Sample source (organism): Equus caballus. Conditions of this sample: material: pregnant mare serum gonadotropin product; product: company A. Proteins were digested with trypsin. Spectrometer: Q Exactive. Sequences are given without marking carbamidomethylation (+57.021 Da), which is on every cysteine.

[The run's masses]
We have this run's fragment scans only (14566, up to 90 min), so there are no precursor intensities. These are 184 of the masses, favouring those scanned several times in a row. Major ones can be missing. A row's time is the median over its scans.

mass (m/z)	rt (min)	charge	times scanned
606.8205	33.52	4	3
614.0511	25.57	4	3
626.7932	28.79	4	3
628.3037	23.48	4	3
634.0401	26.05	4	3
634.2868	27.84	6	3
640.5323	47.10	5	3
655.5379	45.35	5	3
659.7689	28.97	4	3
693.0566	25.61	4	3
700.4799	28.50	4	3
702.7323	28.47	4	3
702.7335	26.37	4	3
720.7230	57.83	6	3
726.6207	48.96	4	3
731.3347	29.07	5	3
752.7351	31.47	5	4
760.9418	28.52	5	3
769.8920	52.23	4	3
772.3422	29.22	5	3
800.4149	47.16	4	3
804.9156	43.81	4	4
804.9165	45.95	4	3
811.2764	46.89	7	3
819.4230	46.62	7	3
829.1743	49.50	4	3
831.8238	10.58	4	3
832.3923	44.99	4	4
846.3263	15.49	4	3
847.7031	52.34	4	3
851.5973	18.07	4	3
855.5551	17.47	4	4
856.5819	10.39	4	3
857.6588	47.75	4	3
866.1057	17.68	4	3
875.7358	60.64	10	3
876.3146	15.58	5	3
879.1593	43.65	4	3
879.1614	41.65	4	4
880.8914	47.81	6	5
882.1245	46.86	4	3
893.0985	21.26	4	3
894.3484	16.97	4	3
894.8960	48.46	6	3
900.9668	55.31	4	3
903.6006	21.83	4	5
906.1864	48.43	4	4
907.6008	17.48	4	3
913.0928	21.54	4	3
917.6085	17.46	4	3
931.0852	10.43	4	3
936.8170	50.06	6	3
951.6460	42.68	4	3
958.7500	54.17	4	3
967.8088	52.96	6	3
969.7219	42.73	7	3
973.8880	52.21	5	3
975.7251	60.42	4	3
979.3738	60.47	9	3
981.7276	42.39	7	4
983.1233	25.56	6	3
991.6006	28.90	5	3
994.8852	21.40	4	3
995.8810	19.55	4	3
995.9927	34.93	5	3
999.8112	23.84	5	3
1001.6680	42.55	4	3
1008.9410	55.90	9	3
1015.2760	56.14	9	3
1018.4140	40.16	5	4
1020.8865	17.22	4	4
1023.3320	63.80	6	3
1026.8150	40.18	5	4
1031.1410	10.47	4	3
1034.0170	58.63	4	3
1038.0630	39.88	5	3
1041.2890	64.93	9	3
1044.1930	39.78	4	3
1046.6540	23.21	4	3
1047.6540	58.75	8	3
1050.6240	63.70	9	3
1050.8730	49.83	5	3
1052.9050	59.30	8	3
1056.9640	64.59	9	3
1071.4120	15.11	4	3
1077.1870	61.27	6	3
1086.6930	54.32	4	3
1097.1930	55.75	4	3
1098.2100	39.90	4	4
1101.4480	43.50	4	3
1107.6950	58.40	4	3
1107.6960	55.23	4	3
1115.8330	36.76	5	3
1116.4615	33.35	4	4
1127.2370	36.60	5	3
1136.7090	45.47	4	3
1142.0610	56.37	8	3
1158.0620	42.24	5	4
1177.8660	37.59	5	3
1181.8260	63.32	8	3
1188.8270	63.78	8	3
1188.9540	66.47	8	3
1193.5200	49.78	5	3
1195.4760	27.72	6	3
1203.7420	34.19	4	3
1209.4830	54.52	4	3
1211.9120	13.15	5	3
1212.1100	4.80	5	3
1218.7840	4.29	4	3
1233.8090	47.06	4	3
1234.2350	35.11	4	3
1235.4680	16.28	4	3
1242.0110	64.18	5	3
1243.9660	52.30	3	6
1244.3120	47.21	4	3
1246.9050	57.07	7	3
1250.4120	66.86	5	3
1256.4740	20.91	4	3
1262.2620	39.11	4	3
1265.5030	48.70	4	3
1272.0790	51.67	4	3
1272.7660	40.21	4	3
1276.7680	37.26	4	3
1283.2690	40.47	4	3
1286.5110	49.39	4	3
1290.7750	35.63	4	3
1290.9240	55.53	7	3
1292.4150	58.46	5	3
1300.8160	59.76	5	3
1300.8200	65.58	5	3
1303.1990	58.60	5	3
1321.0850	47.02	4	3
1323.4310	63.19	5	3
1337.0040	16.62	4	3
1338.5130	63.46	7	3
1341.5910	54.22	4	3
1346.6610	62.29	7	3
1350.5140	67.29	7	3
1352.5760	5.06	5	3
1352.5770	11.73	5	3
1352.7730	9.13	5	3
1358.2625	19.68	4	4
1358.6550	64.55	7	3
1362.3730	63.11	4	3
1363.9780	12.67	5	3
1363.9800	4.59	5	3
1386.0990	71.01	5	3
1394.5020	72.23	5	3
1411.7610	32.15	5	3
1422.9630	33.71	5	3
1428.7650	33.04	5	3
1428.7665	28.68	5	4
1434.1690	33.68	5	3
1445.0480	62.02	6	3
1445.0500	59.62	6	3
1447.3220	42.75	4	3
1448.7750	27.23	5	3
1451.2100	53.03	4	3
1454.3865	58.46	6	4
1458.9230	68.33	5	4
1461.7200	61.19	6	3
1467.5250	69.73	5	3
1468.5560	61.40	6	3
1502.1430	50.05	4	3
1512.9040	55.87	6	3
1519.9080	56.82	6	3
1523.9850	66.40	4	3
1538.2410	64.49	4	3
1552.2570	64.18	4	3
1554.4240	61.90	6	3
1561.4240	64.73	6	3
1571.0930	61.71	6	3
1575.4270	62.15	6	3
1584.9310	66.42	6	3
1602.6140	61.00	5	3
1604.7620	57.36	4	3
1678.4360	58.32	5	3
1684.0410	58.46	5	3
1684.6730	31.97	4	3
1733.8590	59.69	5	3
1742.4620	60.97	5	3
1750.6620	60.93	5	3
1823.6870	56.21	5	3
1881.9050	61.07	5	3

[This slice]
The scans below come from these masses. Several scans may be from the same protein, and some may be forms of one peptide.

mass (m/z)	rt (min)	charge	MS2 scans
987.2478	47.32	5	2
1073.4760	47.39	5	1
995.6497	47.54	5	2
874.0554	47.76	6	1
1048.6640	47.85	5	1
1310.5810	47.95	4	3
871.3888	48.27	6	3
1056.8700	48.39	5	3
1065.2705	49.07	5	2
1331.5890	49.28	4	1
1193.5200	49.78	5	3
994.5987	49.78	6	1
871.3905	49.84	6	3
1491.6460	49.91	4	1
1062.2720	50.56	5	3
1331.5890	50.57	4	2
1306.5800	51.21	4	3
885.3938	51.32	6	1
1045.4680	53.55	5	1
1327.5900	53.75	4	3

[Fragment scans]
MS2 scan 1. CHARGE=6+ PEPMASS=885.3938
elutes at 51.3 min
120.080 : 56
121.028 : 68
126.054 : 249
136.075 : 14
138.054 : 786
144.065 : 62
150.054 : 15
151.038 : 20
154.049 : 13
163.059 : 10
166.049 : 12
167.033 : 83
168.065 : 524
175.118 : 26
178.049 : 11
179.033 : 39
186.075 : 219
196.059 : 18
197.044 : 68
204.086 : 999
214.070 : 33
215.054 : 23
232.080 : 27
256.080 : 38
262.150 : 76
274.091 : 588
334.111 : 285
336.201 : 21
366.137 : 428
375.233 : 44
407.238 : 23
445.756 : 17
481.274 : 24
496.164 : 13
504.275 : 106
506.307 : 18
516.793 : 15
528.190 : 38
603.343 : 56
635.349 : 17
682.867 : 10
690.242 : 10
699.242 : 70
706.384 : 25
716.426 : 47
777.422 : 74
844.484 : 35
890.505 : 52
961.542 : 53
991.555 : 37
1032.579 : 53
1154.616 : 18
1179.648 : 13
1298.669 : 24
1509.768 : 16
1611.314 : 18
Proposed peptide: VVHAVEAALAAFNAQNNGSYFQLVEISR carrying about 2288 Da of N-glycan of unsettled composition, taking the precursor as the M+1 isotope peak - 90%
From: Alpha-2-HS-glycoprotein (AHSG, A0A5F5Q0V8)
Matched peaks: 120.080 -> imm. F, 136.075 -> imm. Y, 138.054 -> oxonium HexNAc fragment, 144.065 -> oxonium HexNAc fragment, 168.065 -> oxonium HexNAc-2H2O, 175.118 -> y1, 186.075 -> oxonium HexNAc-H2O, 204.086 -> oxonium HexNAc, 262.150 -> y2, 274.091 -> oxonium NeuAc-H2O, 336.201 -> b3, 366.137 -> oxonium HexHexNAc, 375.233 -> y3, 407.238 -> b4, 445.756 -> b9(2+), 481.274 -> b10(2+), 504.275 -> y4, 506.307 -> b5, 516.793 -> b11(2+), 528.190 -> oxonium Hex2HexNAc, 603.343 -> y5, 635.349 -> b6, 682.867 -> b14(2+), 706.384 -> b7, 716.426 -> y6, 777.422 -> b8, 844.484 -> y7, 890.505 -> b9, 961.542 -> b10, 991.555 -> y8, 1032.579 -> b11, 1154.616 -> y9, 1179.648 -> b12, 1298.669 -> y11, 1509.768 -> Y0(2+), 1611.314 -> Y1(2+)

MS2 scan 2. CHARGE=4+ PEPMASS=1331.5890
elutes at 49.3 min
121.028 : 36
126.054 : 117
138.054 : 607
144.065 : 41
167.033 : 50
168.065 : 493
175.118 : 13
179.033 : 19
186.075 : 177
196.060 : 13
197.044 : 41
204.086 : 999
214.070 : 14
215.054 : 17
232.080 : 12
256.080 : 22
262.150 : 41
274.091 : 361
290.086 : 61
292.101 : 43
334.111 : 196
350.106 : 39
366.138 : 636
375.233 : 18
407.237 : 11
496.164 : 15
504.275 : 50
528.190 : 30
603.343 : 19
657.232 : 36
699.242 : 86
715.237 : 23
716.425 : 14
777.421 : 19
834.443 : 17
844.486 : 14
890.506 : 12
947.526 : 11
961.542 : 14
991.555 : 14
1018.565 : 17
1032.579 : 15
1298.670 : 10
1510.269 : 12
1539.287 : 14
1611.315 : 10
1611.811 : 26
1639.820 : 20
Proposed peptide: no confident match

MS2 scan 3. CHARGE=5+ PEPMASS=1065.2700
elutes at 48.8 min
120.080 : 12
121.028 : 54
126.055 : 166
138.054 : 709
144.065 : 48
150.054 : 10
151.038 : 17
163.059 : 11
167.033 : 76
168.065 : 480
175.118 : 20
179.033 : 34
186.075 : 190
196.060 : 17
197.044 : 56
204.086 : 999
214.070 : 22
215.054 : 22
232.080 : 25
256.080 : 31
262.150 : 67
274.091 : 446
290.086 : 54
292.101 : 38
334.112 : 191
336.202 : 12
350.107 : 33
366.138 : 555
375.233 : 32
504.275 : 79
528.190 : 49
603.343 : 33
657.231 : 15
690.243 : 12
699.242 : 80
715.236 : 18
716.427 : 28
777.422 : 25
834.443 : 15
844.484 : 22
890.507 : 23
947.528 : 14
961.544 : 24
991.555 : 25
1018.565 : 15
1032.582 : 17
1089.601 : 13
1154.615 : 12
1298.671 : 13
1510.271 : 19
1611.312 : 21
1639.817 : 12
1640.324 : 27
Proposed peptide: none found

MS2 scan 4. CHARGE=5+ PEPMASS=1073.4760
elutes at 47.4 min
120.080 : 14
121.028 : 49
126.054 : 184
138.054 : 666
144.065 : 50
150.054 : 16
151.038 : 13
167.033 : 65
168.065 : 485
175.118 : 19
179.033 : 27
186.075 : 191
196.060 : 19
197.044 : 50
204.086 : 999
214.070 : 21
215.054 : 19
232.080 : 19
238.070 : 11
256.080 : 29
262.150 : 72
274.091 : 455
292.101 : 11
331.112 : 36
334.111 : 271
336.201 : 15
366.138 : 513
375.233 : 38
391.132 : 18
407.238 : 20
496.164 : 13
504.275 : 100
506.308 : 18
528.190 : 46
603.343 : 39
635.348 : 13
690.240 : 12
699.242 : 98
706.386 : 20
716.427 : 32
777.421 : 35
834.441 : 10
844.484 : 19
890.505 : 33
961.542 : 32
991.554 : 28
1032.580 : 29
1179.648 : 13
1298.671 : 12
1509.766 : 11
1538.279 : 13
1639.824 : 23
Proposed peptide: no peptide assigned

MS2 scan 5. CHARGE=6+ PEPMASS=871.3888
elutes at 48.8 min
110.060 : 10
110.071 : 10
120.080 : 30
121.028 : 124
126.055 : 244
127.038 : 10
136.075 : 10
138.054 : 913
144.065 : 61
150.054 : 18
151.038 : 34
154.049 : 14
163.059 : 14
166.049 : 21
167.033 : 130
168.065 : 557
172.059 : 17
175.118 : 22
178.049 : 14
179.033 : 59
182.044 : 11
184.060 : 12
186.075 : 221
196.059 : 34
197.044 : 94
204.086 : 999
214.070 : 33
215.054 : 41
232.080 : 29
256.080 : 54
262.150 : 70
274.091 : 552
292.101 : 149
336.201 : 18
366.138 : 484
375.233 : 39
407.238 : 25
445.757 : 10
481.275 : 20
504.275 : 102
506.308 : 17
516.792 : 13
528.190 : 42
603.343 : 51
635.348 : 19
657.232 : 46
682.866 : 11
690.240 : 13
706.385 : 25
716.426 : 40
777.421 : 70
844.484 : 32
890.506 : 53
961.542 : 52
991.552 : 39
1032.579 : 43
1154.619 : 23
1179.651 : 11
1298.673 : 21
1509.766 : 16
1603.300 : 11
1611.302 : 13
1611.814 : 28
Proposed peptide: VVHAVEAALAAFNAQNN[+2204.7724]GSYFQLVEISR - 90%
From: Alpha-2-HS-glycoprotein (AHSG, A0A5F5Q0V8)
Matched peaks: 110.071 -> imm. H, 120.080 -> imm. F, 136.075 -> imm. Y, 138.054 -> oxonium HexNAc fragment, 144.065 -> oxonium HexNAc fragment, 168.065 -> oxonium HexNAc-2H2O, 175.118 -> y1, 186.075 -> oxonium HexNAc-H2O, 204.086 -> oxonium HexNAc, 262.150 -> y2, 274.091 -> oxonium NeuAc-H2O, 292.101 -> oxonium NeuAc, 336.201 -> b3, 366.138 -> oxonium HexHexNAc, 375.233 -> y3, 407.238 -> b4, 445.757 -> b9(2+), 481.275 -> b10(2+), 504.275 -> y4, 506.308 -> b5, 516.792 -> b11(2+), 528.190 -> oxonium Hex2HexNAc, 603.343 -> y5, 635.348 -> b6, 657.232 -> oxonium HexHexNAcNeuAc, 682.866 -> b14(2+), 706.385 -> b7, 716.426 -> y6, 777.421 -> b8, 844.484 -> y7, 890.506 -> b9, 961.542 -> b10, 991.552 -> y8, 1032.579 -> b11, 1154.619 -> y9, 1179.651 -> b12, 1298.673 -> y11, 1509.766 -> Y0(2+), 1611.302 -> Y1(2+), 1611.814 -> Y1(2+) 13C

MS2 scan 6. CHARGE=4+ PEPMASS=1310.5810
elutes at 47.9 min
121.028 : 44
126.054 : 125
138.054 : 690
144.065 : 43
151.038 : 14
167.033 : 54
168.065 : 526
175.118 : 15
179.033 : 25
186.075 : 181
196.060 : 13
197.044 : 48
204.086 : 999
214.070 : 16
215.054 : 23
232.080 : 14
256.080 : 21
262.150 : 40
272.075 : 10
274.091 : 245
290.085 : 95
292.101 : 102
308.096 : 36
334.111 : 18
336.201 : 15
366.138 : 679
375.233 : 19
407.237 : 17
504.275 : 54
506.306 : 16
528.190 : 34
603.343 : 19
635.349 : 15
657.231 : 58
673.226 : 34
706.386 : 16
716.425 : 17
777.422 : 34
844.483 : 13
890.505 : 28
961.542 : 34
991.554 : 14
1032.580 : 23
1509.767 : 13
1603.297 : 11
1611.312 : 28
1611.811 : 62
Proposed peptide: VVHAVEAALAAFNAQNN[+2220.7674]GSYFQLVEISR - 90%
From: Alpha-2-HS-glycoprotein (AHSG, A0A5F5Q0V8)
Matched peaks: 138.054 -> oxonium HexNAc fragment, 144.065 -> oxonium HexNAc fragment, 168.065 -> oxonium HexNAc-2H2O, 175.118 -> y1, 186.075 -> oxonium HexNAc-H2O, 204.086 -> oxonium HexNAc, 262.150 -> y2, 274.091 -> oxonium NeuAc-H2O, 290.085 -> oxonium NeuGc-H2O, 292.101 -> oxonium NeuAc, 308.096 -> oxonium NeuGc, 336.201 -> b3, 366.138 -> oxonium HexHexNAc, 375.233 -> y3, 407.237 -> b4, 504.275 -> y4, 506.306 -> b5, 528.190 -> oxonium Hex2HexNAc, 603.343 -> y5, 635.349 -> b6, 657.231 -> oxonium HexHexNAcNeuAc, 706.386 -> b7, 716.425 -> y6, 777.422 -> b8, 844.483 -> y7, 890.505 -> b9, 961.542 -> b10, 991.554 -> y8, 1032.580 -> b11, 1509.767 -> Y0(2+), 1611.312 -> Y1(2+), 1611.811 -> Y1(2+) 13C

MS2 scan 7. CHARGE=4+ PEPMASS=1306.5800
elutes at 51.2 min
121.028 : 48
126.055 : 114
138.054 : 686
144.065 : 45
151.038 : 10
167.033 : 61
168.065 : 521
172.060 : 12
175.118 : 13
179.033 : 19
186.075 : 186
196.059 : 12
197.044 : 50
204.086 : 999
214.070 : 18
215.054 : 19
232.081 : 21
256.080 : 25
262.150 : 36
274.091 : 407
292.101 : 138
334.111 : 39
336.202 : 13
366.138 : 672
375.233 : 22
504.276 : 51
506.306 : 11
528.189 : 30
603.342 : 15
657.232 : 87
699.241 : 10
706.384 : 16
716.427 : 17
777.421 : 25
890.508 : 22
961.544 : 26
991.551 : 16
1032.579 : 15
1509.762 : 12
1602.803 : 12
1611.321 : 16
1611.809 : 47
Proposed peptide: unidentified

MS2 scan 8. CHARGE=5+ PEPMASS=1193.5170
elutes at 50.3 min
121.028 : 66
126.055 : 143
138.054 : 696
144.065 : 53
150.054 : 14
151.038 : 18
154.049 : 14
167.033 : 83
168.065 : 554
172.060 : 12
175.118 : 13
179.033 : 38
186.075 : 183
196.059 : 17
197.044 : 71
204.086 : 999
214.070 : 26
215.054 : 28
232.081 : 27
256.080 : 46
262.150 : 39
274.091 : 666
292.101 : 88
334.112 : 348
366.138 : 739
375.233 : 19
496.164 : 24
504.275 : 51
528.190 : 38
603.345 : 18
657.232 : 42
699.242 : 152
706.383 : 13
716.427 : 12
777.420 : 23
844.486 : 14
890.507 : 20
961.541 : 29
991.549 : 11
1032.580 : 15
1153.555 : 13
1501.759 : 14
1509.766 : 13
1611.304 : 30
Proposed peptide: VVHAVEAALAAFNAQNNGSYFQLVEISR plus an N-glycan near 2944 Da; its composition is open, taking the precursor as the M+1 isotope peak - 90%
From: Alpha-2-HS-glycoprotein (AHSG, A0A5F5Q0V8)
Matched peaks: 138.054 -> oxonium HexNAc fragment, 144.065 -> oxonium HexNAc fragment, 168.065 -> oxonium HexNAc-2H2O, 175.118 -> y1, 186.075 -> oxonium HexNAc-H2O, 204.086 -> oxonium HexNAc, 262.150 -> y2, 274.091 -> oxonium NeuAc-H2O, 292.101 -> oxonium NeuAc, 366.138 -> oxonium HexHexNAc, 375.233 -> y3, 504.275 -> y4, 528.190 -> oxonium Hex2HexNAc, 603.345 -> y5, 657.232 -> oxonium HexHexNAcNeuAc, 706.383 -> b7, 716.427 -> y6, 777.420 -> b8, 844.486 -> y7, 890.507 -> b9, 961.541 -> b10, 991.549 -> y8, 1032.580 -> b11, 1509.766 -> Y0(2+), 1611.304 -> Y1(2+)

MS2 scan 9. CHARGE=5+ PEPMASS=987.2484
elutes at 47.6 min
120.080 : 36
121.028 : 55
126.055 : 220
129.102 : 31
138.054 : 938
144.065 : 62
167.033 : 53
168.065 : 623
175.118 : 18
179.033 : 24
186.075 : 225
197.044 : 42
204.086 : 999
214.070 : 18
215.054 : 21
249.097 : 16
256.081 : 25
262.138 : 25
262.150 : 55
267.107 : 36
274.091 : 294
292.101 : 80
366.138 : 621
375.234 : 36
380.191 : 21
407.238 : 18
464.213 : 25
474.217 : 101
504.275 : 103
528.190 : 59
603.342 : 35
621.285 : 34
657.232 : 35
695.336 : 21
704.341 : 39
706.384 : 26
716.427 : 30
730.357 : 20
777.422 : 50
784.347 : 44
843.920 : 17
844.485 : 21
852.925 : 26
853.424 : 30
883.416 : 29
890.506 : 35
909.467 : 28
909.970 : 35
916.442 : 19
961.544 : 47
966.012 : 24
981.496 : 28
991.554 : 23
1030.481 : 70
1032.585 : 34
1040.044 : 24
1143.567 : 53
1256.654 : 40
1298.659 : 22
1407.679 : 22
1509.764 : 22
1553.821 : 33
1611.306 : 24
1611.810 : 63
Proposed peptide: VVHAVEAALAAFNAQNN[+1913.6770]GSYFQLVEISR - 90%
From: Alpha-2-HS-glycoprotein (AHSG, A0A5F5Q0V8)
Matched peaks: 120.080 -> imm. F, 138.054 -> oxonium HexNAc fragment, 144.065 -> oxonium HexNAc fragment, 168.065 -> oxonium HexNAc-2H2O, 175.118 -> y1, 186.075 -> oxonium HexNAc-H2O, 204.086 -> oxonium HexNAc, 262.150 -> y2, 274.091 -> oxonium NeuAc-H2O, 292.101 -> oxonium NeuAc, 366.138 -> oxonium HexHexNAc, 375.234 -> y3, 407.238 -> b4, 504.275 -> y4, 528.190 -> oxonium Hex2HexNAc, 603.342 -> y5, 657.232 -> oxonium HexHexNAcNeuAc, 706.384 -> b7, 716.427 -> y6, 777.422 -> b8, 844.485 -> y7, 890.506 -> b9, 961.544 -> b10, 991.554 -> y8, 1032.585 -> b11, 1298.659 -> y11, 1509.764 -> Y0(2+), 1611.306 -> Y1(2+), 1611.810 -> Y1(2+) 13C

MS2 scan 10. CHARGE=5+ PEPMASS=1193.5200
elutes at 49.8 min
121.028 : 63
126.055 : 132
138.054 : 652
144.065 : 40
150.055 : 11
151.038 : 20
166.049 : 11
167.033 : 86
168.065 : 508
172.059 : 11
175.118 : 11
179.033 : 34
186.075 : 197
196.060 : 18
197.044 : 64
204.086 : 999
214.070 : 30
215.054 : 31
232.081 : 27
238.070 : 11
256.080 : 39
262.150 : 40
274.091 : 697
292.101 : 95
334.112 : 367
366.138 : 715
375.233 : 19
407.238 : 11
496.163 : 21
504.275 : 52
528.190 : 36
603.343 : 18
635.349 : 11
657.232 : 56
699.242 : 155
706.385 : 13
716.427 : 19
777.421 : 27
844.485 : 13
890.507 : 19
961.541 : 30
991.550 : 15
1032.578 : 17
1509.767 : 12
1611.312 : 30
Proposed peptide: VVHAVEAALAAFNAQNNGSYFQLVEISR plus an N-glycan near 2944 Da; its composition is open, taking the precursor as the M+1 isotope peak - 90%
From: Alpha-2-HS-glycoprotein (AHSG, A0A5F5Q0V8)
Matched peaks: 138.054 -> oxonium HexNAc fragment, 144.065 -> oxonium HexNAc fragment, 168.065 -> oxonium HexNAc-2H2O, 175.118 -> y1, 186.075 -> oxonium HexNAc-H2O, 204.086 -> oxonium HexNAc, 262.150 -> y2, 274.091 -> oxonium NeuAc-H2O, 292.101 -> oxonium NeuAc, 366.138 -> oxonium HexHexNAc, 375.233 -> y3, 407.238 -> b4, 504.275 -> y4, 528.190 -> oxonium Hex2HexNAc, 603.343 -> y5, 635.349 -> b6, 657.232 -> oxonium HexHexNAcNeuAc, 706.385 -> b7, 716.427 -> y6, 777.421 -> b8, 844.485 -> y7, 890.507 -> b9, 961.541 -> b10, 991.550 -> y8, 1032.578 -> b11, 1509.767 -> Y0(2+), 1611.312 -> Y1(2+)

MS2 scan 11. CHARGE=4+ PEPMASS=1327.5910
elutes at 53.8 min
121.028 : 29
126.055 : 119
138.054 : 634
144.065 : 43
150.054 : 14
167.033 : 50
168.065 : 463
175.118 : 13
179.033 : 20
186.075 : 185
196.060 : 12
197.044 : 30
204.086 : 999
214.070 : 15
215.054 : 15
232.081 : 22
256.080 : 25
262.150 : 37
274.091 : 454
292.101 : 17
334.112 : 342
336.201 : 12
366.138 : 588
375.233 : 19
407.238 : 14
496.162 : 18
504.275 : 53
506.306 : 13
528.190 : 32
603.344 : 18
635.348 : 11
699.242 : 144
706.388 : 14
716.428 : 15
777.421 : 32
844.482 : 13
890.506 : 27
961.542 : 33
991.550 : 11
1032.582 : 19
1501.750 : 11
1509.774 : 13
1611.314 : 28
Proposed peptide: VVHAVEAALAAFNAQNNGSYFQLVEISR plus an N-glycan near 2288 Da; its composition is open, taking the precursor as the M+1 isotope peak - 90%
From: Alpha-2-HS-glycoprotein (AHSG, A0A5F5Q0V8)
Matched peaks: 138.054 -> oxonium HexNAc fragment, 144.065 -> oxonium HexNAc fragment, 168.065 -> oxonium HexNAc-2H2O, 175.118 -> y1, 186.075 -> oxonium HexNAc-H2O, 204.086 -> oxonium HexNAc, 262.150 -> y2, 274.091 -> oxonium NeuAc-H2O, 292.101 -> oxonium NeuAc, 336.201 -> b3, 366.138 -> oxonium HexHexNAc, 375.233 -> y3, 407.238 -> b4, 504.275 -> y4, 506.306 -> b5, 528.190 -> oxonium Hex2HexNAc, 603.344 -> y5, 635.348 -> b6, 706.388 -> b7, 716.428 -> y6, 777.421 -> b8, 844.482 -> y7, 890.506 -> b9, 961.542 -> b10, 991.550 -> y8, 1032.582 -> b11, 1509.774 -> Y0(2+), 1611.314 -> Y1(2+)

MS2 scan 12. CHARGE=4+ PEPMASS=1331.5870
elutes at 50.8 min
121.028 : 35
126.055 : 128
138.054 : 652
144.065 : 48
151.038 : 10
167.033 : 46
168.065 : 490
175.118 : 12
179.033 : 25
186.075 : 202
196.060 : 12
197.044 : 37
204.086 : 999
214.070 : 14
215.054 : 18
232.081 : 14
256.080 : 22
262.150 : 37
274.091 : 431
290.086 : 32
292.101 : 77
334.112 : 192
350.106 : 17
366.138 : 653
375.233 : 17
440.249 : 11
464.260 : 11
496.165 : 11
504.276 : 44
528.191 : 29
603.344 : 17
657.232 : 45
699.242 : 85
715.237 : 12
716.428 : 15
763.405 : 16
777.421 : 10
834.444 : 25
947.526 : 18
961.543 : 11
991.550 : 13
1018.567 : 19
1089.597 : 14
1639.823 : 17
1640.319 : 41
Proposed peptide: no confident match

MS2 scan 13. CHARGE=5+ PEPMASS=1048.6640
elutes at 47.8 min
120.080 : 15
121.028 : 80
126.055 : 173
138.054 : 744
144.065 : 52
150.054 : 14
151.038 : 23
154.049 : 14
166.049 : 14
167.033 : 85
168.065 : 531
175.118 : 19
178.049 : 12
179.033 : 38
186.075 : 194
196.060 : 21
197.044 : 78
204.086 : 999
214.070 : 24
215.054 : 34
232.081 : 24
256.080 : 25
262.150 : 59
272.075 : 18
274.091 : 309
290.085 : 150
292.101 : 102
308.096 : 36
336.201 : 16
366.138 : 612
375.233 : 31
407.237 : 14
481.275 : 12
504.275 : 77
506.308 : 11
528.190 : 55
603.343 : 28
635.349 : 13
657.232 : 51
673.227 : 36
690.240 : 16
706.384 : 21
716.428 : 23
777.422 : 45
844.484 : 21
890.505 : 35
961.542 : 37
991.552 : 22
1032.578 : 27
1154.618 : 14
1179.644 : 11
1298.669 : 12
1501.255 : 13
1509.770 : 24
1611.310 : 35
Proposed peptide: VVHAVEAALAAFNAQNN[+2220.7674]GSYFQLVEISR - 90%
From: Alpha-2-HS-glycoprotein (AHSG, A0A5F5Q0V8)
Matched peaks: 120.080 -> imm. F, 138.054 -> oxonium HexNAc fragment, 144.065 -> oxonium HexNAc fragment, 168.065 -> oxonium HexNAc-2H2O, 175.118 -> y1, 186.075 -> oxonium HexNAc-H2O, 204.086 -> oxonium HexNAc, 262.150 -> y2, 274.091 -> oxonium NeuAc-H2O, 290.085 -> oxonium NeuGc-H2O, 292.101 -> oxonium NeuAc, 308.096 -> oxonium NeuGc, 336.201 -> b3, 366.138 -> oxonium HexHexNAc, 375.233 -> y3, 407.237 -> b4, 481.275 -> b10(2+), 504.275 -> y4, 506.308 -> b5, 528.190 -> oxonium Hex2HexNAc, 603.343 -> y5, 635.349 -> b6, 657.232 -> oxonium HexHexNAcNeuAc, 706.384 -> b7, 716.428 -> y6, 777.422 -> b8, 844.484 -> y7, 890.505 -> b9, 961.542 -> b10, 991.552 -> y8, 1032.578 -> b11, 1154.618 -> y9, 1179.644 -> b12, 1298.669 -> y11, 1509.770 -> Y0(2+), 1611.310 -> Y1(2+)

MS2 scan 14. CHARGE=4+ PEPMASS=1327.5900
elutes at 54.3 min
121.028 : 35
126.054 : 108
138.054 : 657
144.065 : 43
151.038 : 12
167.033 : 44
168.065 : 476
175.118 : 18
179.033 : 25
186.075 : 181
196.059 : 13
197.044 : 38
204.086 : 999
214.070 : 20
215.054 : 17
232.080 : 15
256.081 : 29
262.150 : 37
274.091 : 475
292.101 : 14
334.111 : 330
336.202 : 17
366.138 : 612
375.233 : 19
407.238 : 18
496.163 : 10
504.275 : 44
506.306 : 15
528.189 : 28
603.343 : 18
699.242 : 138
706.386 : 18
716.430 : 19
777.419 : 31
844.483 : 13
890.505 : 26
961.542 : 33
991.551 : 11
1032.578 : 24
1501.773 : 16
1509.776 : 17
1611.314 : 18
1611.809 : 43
Proposed peptide: VVHAVEAALAAFNAQNNGSYFQLVEISR plus an N-glycan near 2288 Da; its composition is open, taking the precursor as the M+1 isotope peak - 90%
From: Alpha-2-HS-glycoprotein (AHSG, A0A5F5Q0V8)
Matched peaks: 138.054 -> oxonium HexNAc fragment, 144.065 -> oxonium HexNAc fragment, 168.065 -> oxonium HexNAc-2H2O, 175.118 -> y1, 186.075 -> oxonium HexNAc-H2O, 204.086 -> oxonium HexNAc, 262.150 -> y2, 274.091 -> oxonium NeuAc-H2O, 292.101 -> oxonium NeuAc, 336.202 -> b3, 366.138 -> oxonium HexHexNAc, 375.233 -> y3, 407.238 -> b4, 504.275 -> y4, 506.306 -> b5, 528.189 -> oxonium Hex2HexNAc, 603.343 -> y5, 706.386 -> b7, 716.430 -> y6, 777.419 -> b8, 844.483 -> y7, 890.505 -> b9, 961.542 -> b10, 991.551 -> y8, 1032.578 -> b11, 1509.776 -> Y0(2+), 1611.314 -> Y1(2+), 1611.809 -> Y1(2+) 13C

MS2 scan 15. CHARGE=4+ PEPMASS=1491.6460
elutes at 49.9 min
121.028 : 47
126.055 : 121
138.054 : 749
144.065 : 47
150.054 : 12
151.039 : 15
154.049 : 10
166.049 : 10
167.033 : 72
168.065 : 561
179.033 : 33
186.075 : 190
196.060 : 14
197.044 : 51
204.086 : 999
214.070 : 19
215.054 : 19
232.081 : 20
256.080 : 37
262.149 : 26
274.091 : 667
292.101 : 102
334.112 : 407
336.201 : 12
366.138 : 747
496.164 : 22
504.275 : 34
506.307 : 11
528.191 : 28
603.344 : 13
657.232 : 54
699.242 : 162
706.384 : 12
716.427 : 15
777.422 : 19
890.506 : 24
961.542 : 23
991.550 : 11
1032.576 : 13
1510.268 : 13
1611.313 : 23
Proposed peptide: unknown

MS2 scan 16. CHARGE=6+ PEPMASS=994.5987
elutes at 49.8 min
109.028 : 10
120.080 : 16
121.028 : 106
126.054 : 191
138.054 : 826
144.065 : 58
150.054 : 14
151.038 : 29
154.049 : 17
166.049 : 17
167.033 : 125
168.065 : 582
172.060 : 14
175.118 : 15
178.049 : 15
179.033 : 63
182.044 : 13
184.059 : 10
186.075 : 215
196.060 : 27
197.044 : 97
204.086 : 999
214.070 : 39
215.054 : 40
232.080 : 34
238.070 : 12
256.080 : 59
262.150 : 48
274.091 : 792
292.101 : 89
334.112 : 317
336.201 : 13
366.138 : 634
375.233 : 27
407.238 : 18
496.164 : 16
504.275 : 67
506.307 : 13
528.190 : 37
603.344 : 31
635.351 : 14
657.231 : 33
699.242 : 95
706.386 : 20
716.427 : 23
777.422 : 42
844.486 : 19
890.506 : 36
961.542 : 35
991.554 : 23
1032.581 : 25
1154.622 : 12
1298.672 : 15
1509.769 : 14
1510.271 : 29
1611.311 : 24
Proposed peptide: VVHAVEAALAAFNAQNNGSYFQLVEISR, glycosylated (about 2944 Da of glycan, composition uncertain) - 90%
From: Alpha-2-HS-glycoprotein (AHSG, A0A5F5Q0V8)
Matched peaks: 120.080 -> imm. F, 138.054 -> oxonium HexNAc fragment, 144.065 -> oxonium HexNAc fragment, 168.065 -> oxonium HexNAc-2H2O, 175.118 -> y1, 186.075 -> oxonium HexNAc-H2O, 204.086 -> oxonium HexNAc, 262.150 -> y2, 274.091 -> oxonium NeuAc-H2O, 292.101 -> oxonium NeuAc, 336.201 -> b3, 366.138 -> oxonium HexHexNAc, 375.233 -> y3, 407.238 -> b4, 504.275 -> y4, 506.307 -> b5, 528.190 -> oxonium Hex2HexNAc, 603.344 -> y5, 635.351 -> b6, 657.231 -> oxonium HexHexNAcNeuAc, 706.386 -> b7, 716.427 -> y6, 777.422 -> b8, 844.486 -> y7, 890.506 -> b9, 961.542 -> b10, 991.554 -> y8, 1032.581 -> b11, 1154.622 -> y9, 1298.672 -> y11, 1509.769 -> Y0(2+), 1510.271 -> Y0(2+) 13C, 1611.311 -> Y1(2+)

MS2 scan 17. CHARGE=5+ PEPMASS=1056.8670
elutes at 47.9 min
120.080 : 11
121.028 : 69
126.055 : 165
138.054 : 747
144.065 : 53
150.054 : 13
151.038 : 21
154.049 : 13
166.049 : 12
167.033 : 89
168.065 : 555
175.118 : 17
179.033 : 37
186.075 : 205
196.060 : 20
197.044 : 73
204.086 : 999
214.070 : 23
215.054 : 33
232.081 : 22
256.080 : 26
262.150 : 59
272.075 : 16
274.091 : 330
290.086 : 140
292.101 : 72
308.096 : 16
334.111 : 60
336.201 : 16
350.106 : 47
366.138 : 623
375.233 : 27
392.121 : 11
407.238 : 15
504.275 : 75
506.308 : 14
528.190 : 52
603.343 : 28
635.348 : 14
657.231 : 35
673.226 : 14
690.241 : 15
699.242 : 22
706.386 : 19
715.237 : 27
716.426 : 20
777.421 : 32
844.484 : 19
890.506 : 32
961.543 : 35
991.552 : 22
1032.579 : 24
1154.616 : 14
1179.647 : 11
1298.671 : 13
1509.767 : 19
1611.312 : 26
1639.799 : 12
Proposed peptide: VVHAVEAALAAFNAQNN[+2261.7939]GSYFQLVEISR - 90%
From: Alpha-2-HS-glycoprotein (AHSG, A0A5F5Q0V8)
Matched peaks: 120.080 -> imm. F, 138.054 -> oxonium HexNAc fragment, 144.065 -> oxonium HexNAc fragment, 168.065 -> oxonium HexNAc-2H2O, 175.118 -> y1, 186.075 -> oxonium HexNAc-H2O, 204.086 -> oxonium HexNAc, 262.150 -> y2, 274.091 -> oxonium NeuAc-H2O, 290.086 -> oxonium NeuGc-H2O, 292.101 -> oxonium NeuAc, 308.096 -> oxonium NeuGc, 336.201 -> b3, 366.138 -> oxonium HexHexNAc, 375.233 -> y3, 407.238 -> b4, 504.275 -> y4, 506.308 -> b5, 528.190 -> oxonium Hex2HexNAc, 603.343 -> y5, 635.348 -> b6, 657.231 -> oxonium HexHexNAcNeuAc, 706.386 -> b7, 716.426 -> y6, 777.421 -> b8, 844.484 -> y7, 890.506 -> b9, 961.543 -> b10, 991.552 -> y8, 1032.579 -> b11, 1154.616 -> y9, 1179.647 -> b12, 1298.671 -> y11, 1509.767 -> Y0(2+), 1611.312 -> Y1(2+)

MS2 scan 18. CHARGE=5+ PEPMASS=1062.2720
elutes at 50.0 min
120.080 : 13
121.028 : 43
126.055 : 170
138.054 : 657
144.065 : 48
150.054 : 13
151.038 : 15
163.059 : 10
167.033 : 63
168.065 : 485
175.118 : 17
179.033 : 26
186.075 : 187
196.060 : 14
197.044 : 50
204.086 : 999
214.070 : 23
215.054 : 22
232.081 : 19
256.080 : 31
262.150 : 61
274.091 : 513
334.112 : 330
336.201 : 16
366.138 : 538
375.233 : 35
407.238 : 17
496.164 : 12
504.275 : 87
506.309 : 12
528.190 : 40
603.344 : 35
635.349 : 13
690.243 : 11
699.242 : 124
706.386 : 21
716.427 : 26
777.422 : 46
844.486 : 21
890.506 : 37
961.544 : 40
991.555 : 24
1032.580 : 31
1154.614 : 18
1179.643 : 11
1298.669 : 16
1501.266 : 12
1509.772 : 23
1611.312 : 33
Proposed peptide: VVHAVEAALAAFNAQNNGSYFQLVEISR plus an N-glycan near 2288 Da; its composition is open, taking the precursor as the M+1 isotope peak - 90%
From: Alpha-2-HS-glycoprotein (AHSG, A0A5F5Q0V8)
Matched peaks: 120.080 -> imm. F, 138.054 -> oxonium HexNAc fragment, 144.065 -> oxonium HexNAc fragment, 168.065 -> oxonium HexNAc-2H2O, 175.118 -> y1, 186.075 -> oxonium HexNAc-H2O, 204.086 -> oxonium HexNAc, 262.150 -> y2, 274.091 -> oxonium NeuAc-H2O, 336.201 -> b3, 366.138 -> oxonium HexHexNAc, 375.233 -> y3, 407.238 -> b4, 504.275 -> y4, 506.309 -> b5, 528.190 -> oxonium Hex2HexNAc, 603.344 -> y5, 635.349 -> b6, 706.386 -> b7, 716.427 -> y6, 777.422 -> b8, 844.486 -> y7, 890.506 -> b9, 961.544 -> b10, 991.555 -> y8, 1032.580 -> b11, 1154.614 -> y9, 1179.643 -> b12, 1298.669 -> y11, 1509.772 -> Y0(2+), 1611.312 -> Y1(2+)

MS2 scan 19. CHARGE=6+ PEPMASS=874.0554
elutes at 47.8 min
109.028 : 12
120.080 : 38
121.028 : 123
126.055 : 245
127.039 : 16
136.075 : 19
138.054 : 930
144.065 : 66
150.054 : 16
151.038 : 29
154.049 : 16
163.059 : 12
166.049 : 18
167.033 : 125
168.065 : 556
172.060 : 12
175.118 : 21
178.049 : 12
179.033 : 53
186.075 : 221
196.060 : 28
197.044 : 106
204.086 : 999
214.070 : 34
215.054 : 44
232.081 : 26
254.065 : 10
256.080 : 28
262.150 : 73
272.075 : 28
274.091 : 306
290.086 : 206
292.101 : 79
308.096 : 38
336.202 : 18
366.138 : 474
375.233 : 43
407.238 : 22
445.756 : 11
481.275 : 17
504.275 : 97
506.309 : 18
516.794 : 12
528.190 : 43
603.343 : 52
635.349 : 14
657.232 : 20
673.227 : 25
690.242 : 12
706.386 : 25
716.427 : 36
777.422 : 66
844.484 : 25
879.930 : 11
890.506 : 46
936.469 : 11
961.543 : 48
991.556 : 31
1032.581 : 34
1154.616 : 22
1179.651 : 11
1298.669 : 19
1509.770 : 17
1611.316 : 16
Proposed peptide: VVHAVEAALAAFNAQNN[+2220.7674]GSYFQLVEISR - 90%
From: Alpha-2-HS-glycoprotein (AHSG, A0A5F5Q0V8)
Matched peaks: 120.080 -> imm. F, 136.075 -> imm. Y, 138.054 -> oxonium HexNAc fragment, 144.065 -> oxonium HexNAc fragment, 168.065 -> oxonium HexNAc-2H2O, 175.118 -> y1, 186.075 -> oxonium HexNAc-H2O, 204.086 -> oxonium HexNAc, 262.150 -> y2, 274.091 -> oxonium NeuAc-H2O, 290.086 -> oxonium NeuGc-H2O, 292.101 -> oxonium NeuAc, 308.096 -> oxonium NeuGc, 336.202 -> b3, 366.138 -> oxonium HexHexNAc, 375.233 -> y3, 407.238 -> b4, 445.756 -> b9(2+), 481.275 -> b10(2+), 504.275 -> y4, 506.309 -> b5, 516.794 -> b11(2+), 528.190 -> oxonium Hex2HexNAc, 603.343 -> y5, 635.349 -> b6, 657.232 -> oxonium HexHexNAcNeuAc, 706.386 -> b7, 716.427 -> y6, 777.422 -> b8, 844.484 -> y7, 890.506 -> b9, 961.543 -> b10, 991.556 -> y8, 1032.581 -> b11, 1154.616 -> y9, 1179.651 -> b12, 1298.669 -> y11, 1509.770 -> Y0(2+), 1611.316 -> Y1(2+)

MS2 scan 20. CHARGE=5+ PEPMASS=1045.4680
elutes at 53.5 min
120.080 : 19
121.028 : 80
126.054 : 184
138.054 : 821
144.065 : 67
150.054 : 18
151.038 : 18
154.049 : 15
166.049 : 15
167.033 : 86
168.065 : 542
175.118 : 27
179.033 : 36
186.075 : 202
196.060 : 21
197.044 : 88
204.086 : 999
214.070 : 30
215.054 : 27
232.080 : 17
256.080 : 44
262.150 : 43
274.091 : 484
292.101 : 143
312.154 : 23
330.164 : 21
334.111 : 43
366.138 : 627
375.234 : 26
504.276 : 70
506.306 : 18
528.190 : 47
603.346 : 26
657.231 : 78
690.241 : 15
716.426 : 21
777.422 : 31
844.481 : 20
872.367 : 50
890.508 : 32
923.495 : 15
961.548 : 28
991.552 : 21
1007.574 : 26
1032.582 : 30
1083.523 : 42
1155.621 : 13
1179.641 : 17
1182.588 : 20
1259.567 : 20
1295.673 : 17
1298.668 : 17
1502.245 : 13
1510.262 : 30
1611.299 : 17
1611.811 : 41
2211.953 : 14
Proposed peptide: unidentified

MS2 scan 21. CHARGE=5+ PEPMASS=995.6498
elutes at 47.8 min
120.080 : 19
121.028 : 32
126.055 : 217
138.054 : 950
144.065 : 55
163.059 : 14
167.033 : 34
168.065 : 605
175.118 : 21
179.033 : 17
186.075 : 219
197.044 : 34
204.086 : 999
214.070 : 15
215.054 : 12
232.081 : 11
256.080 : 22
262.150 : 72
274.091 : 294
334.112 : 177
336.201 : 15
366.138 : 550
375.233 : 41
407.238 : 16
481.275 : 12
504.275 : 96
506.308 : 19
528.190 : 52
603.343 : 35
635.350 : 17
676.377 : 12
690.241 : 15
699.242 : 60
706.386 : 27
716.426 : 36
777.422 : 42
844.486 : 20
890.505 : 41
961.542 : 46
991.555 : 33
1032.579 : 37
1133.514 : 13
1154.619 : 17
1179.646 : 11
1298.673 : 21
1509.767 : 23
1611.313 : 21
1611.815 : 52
Proposed peptide: VVHAVEAALAAFNAQNNGSYFQLVEISR with an N-glycan of about 1956 Da, composition not settled - 90%
From: Alpha-2-HS-glycoprotein (AHSG, A0A5F5Q0V8)
Matched peaks: 120.080 -> imm. F, 138.054 -> oxonium HexNAc fragment, 144.065 -> oxonium HexNAc fragment, 168.065 -> oxonium HexNAc-2H2O, 175.118 -> y1, 186.075 -> oxonium HexNAc-H2O, 204.086 -> oxonium HexNAc, 262.150 -> y2, 336.201 -> b3, 366.138 -> oxonium HexHexNAc, 375.233 -> y3, 407.238 -> b4, 481.275 -> b10(2+), 504.275 -> y4, 506.308 -> b5, 528.190 -> oxonium Hex2HexNAc, 603.343 -> y5, 635.350 -> b6, 706.386 -> b7, 716.426 -> y6, 777.422 -> b8, 844.486 -> y7, 890.505 -> b9, 961.542 -> b10, 991.555 -> y8, 1032.579 -> b11, 1154.619 -> y9, 1179.646 -> b12, 1298.673 -> y11, 1509.767 -> Y0(2+), 1611.313 -> Y1(2+), 1611.815 -> Y1(2+) 13C

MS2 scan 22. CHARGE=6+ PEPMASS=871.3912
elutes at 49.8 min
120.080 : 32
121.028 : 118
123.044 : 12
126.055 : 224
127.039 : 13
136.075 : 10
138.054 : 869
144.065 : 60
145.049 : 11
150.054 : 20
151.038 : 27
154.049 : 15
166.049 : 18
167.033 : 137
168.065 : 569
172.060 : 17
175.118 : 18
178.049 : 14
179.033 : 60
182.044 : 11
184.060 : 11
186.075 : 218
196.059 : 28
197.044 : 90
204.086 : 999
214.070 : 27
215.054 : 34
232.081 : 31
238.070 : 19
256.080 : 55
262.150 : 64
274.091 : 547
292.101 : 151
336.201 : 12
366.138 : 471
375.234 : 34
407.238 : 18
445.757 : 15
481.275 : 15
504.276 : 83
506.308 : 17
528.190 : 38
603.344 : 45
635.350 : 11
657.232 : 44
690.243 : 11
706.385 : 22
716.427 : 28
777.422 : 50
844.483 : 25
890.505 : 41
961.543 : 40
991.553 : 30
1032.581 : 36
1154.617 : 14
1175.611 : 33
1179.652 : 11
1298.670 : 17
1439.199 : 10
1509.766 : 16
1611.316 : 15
Proposed peptide: VVHAVEAALAAFNAQNN[+2204.7724]GSYFQLVEISR - 90%
From: Alpha-2-HS-glycoprotein (AHSG, A0A5F5Q0V8)
Matched peaks: 120.080 -> imm. F, 136.075 -> imm. Y, 138.054 -> oxonium HexNAc fragment, 144.065 -> oxonium HexNAc fragment, 168.065 -> oxonium HexNAc-2H2O, 175.118 -> y1, 186.075 -> oxonium HexNAc-H2O, 204.086 -> oxonium HexNAc, 262.150 -> y2, 274.091 -> oxonium NeuAc-H2O, 292.101 -> oxonium NeuAc, 336.201 -> b3, 366.138 -> oxonium HexHexNAc, 375.234 -> y3, 407.238 -> b4, 445.757 -> b9(2+), 481.275 -> b10(2+), 504.276 -> y4, 506.308 -> b5, 528.190 -> oxonium Hex2HexNAc, 603.344 -> y5, 635.350 -> b6, 657.232 -> oxonium HexHexNAcNeuAc, 706.385 -> b7, 716.427 -> y6, 777.422 -> b8, 844.483 -> y7, 890.505 -> b9, 961.543 -> b10, 991.553 -> y8, 1032.581 -> b11, 1154.617 -> y9, 1179.652 -> b12, 1298.670 -> y11, 1509.766 -> Y0(2+), 1611.316 -> Y1(2+)

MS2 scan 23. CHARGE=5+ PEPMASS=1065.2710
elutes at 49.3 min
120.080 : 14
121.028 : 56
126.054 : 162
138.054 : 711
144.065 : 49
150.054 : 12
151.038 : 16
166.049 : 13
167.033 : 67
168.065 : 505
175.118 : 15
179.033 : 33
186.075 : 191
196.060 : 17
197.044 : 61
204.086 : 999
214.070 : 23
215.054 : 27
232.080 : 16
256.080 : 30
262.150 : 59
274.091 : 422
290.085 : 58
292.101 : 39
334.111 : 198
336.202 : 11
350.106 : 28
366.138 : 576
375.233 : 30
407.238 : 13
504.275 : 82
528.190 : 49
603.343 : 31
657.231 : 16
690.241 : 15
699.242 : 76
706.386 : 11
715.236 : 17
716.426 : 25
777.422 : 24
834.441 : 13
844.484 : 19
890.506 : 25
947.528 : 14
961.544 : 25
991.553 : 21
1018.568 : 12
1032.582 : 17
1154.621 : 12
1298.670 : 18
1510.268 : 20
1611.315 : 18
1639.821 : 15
Proposed peptide: no peptide assigned

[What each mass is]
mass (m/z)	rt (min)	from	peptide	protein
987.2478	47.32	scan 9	VVHAVEAALAAFNAQNN[+1913.6770]GSYFQLVEISR	AHSG
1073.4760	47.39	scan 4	not assigned	-
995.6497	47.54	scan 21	VVHAVEAALAAFNAQNNGSYFQLVEISR, glycosylated (about 1956 Da of glycan, composition uncertain)	AHSG
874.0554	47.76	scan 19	VVHAVEAALAAFNAQNN[+2220.7674]GSYFQLVEISR	AHSG
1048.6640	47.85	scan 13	VVHAVEAALAAFNAQNN[+2220.7674]GSYFQLVEISR	AHSG
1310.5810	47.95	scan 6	VVHAVEAALAAFNAQNN[+2220.7674]GSYFQLVEISR	AHSG
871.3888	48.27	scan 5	VVHAVEAALAAFNAQNN[+2204.7724]GSYFQLVEISR	AHSG
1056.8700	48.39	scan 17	VVHAVEAALAAFNAQNN[+2261.7939]GSYFQLVEISR	AHSG
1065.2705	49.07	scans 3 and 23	not assigned	-
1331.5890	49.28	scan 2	not assigned	-
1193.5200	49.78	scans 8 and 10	VVHAVEAALAAFNAQNNGSYFQLVEISR carrying about 2944 Da of N-glycan of unsettled composition, taking the precursor as the M+1 isotope peak	AHSG
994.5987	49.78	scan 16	VVHAVEAALAAFNAQNNGSYFQLVEISR, glycosylated (about 2944 Da of glycan, composition uncertain)	AHSG
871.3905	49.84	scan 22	VVHAVEAALAAFNAQNN[+2204.7724]GSYFQLVEISR	AHSG
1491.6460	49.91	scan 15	not assigned	-
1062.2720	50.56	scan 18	VVHAVEAALAAFNAQNNGSYFQLVEISR carrying about 2288 Da of N-glycan of unsettled composition, taking the precursor as the M+1 isotope peak	AHSG
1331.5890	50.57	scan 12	not assigned	-
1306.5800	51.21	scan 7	not assigned	-
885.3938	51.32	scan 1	VVHAVEAALAAFNAQNNGSYFQLVEISR plus an N-glycan near 2288 Da; its composition is open, taking the precursor as the M+1 isotope peak	AHSG
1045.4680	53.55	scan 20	not assigned	-
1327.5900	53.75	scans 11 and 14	VVHAVEAALAAFNAQNNGSYFQLVEISR with an N-glycan of about 2288 Da, composition not settled, taking the precursor as the M+1 isotope peak	AHSG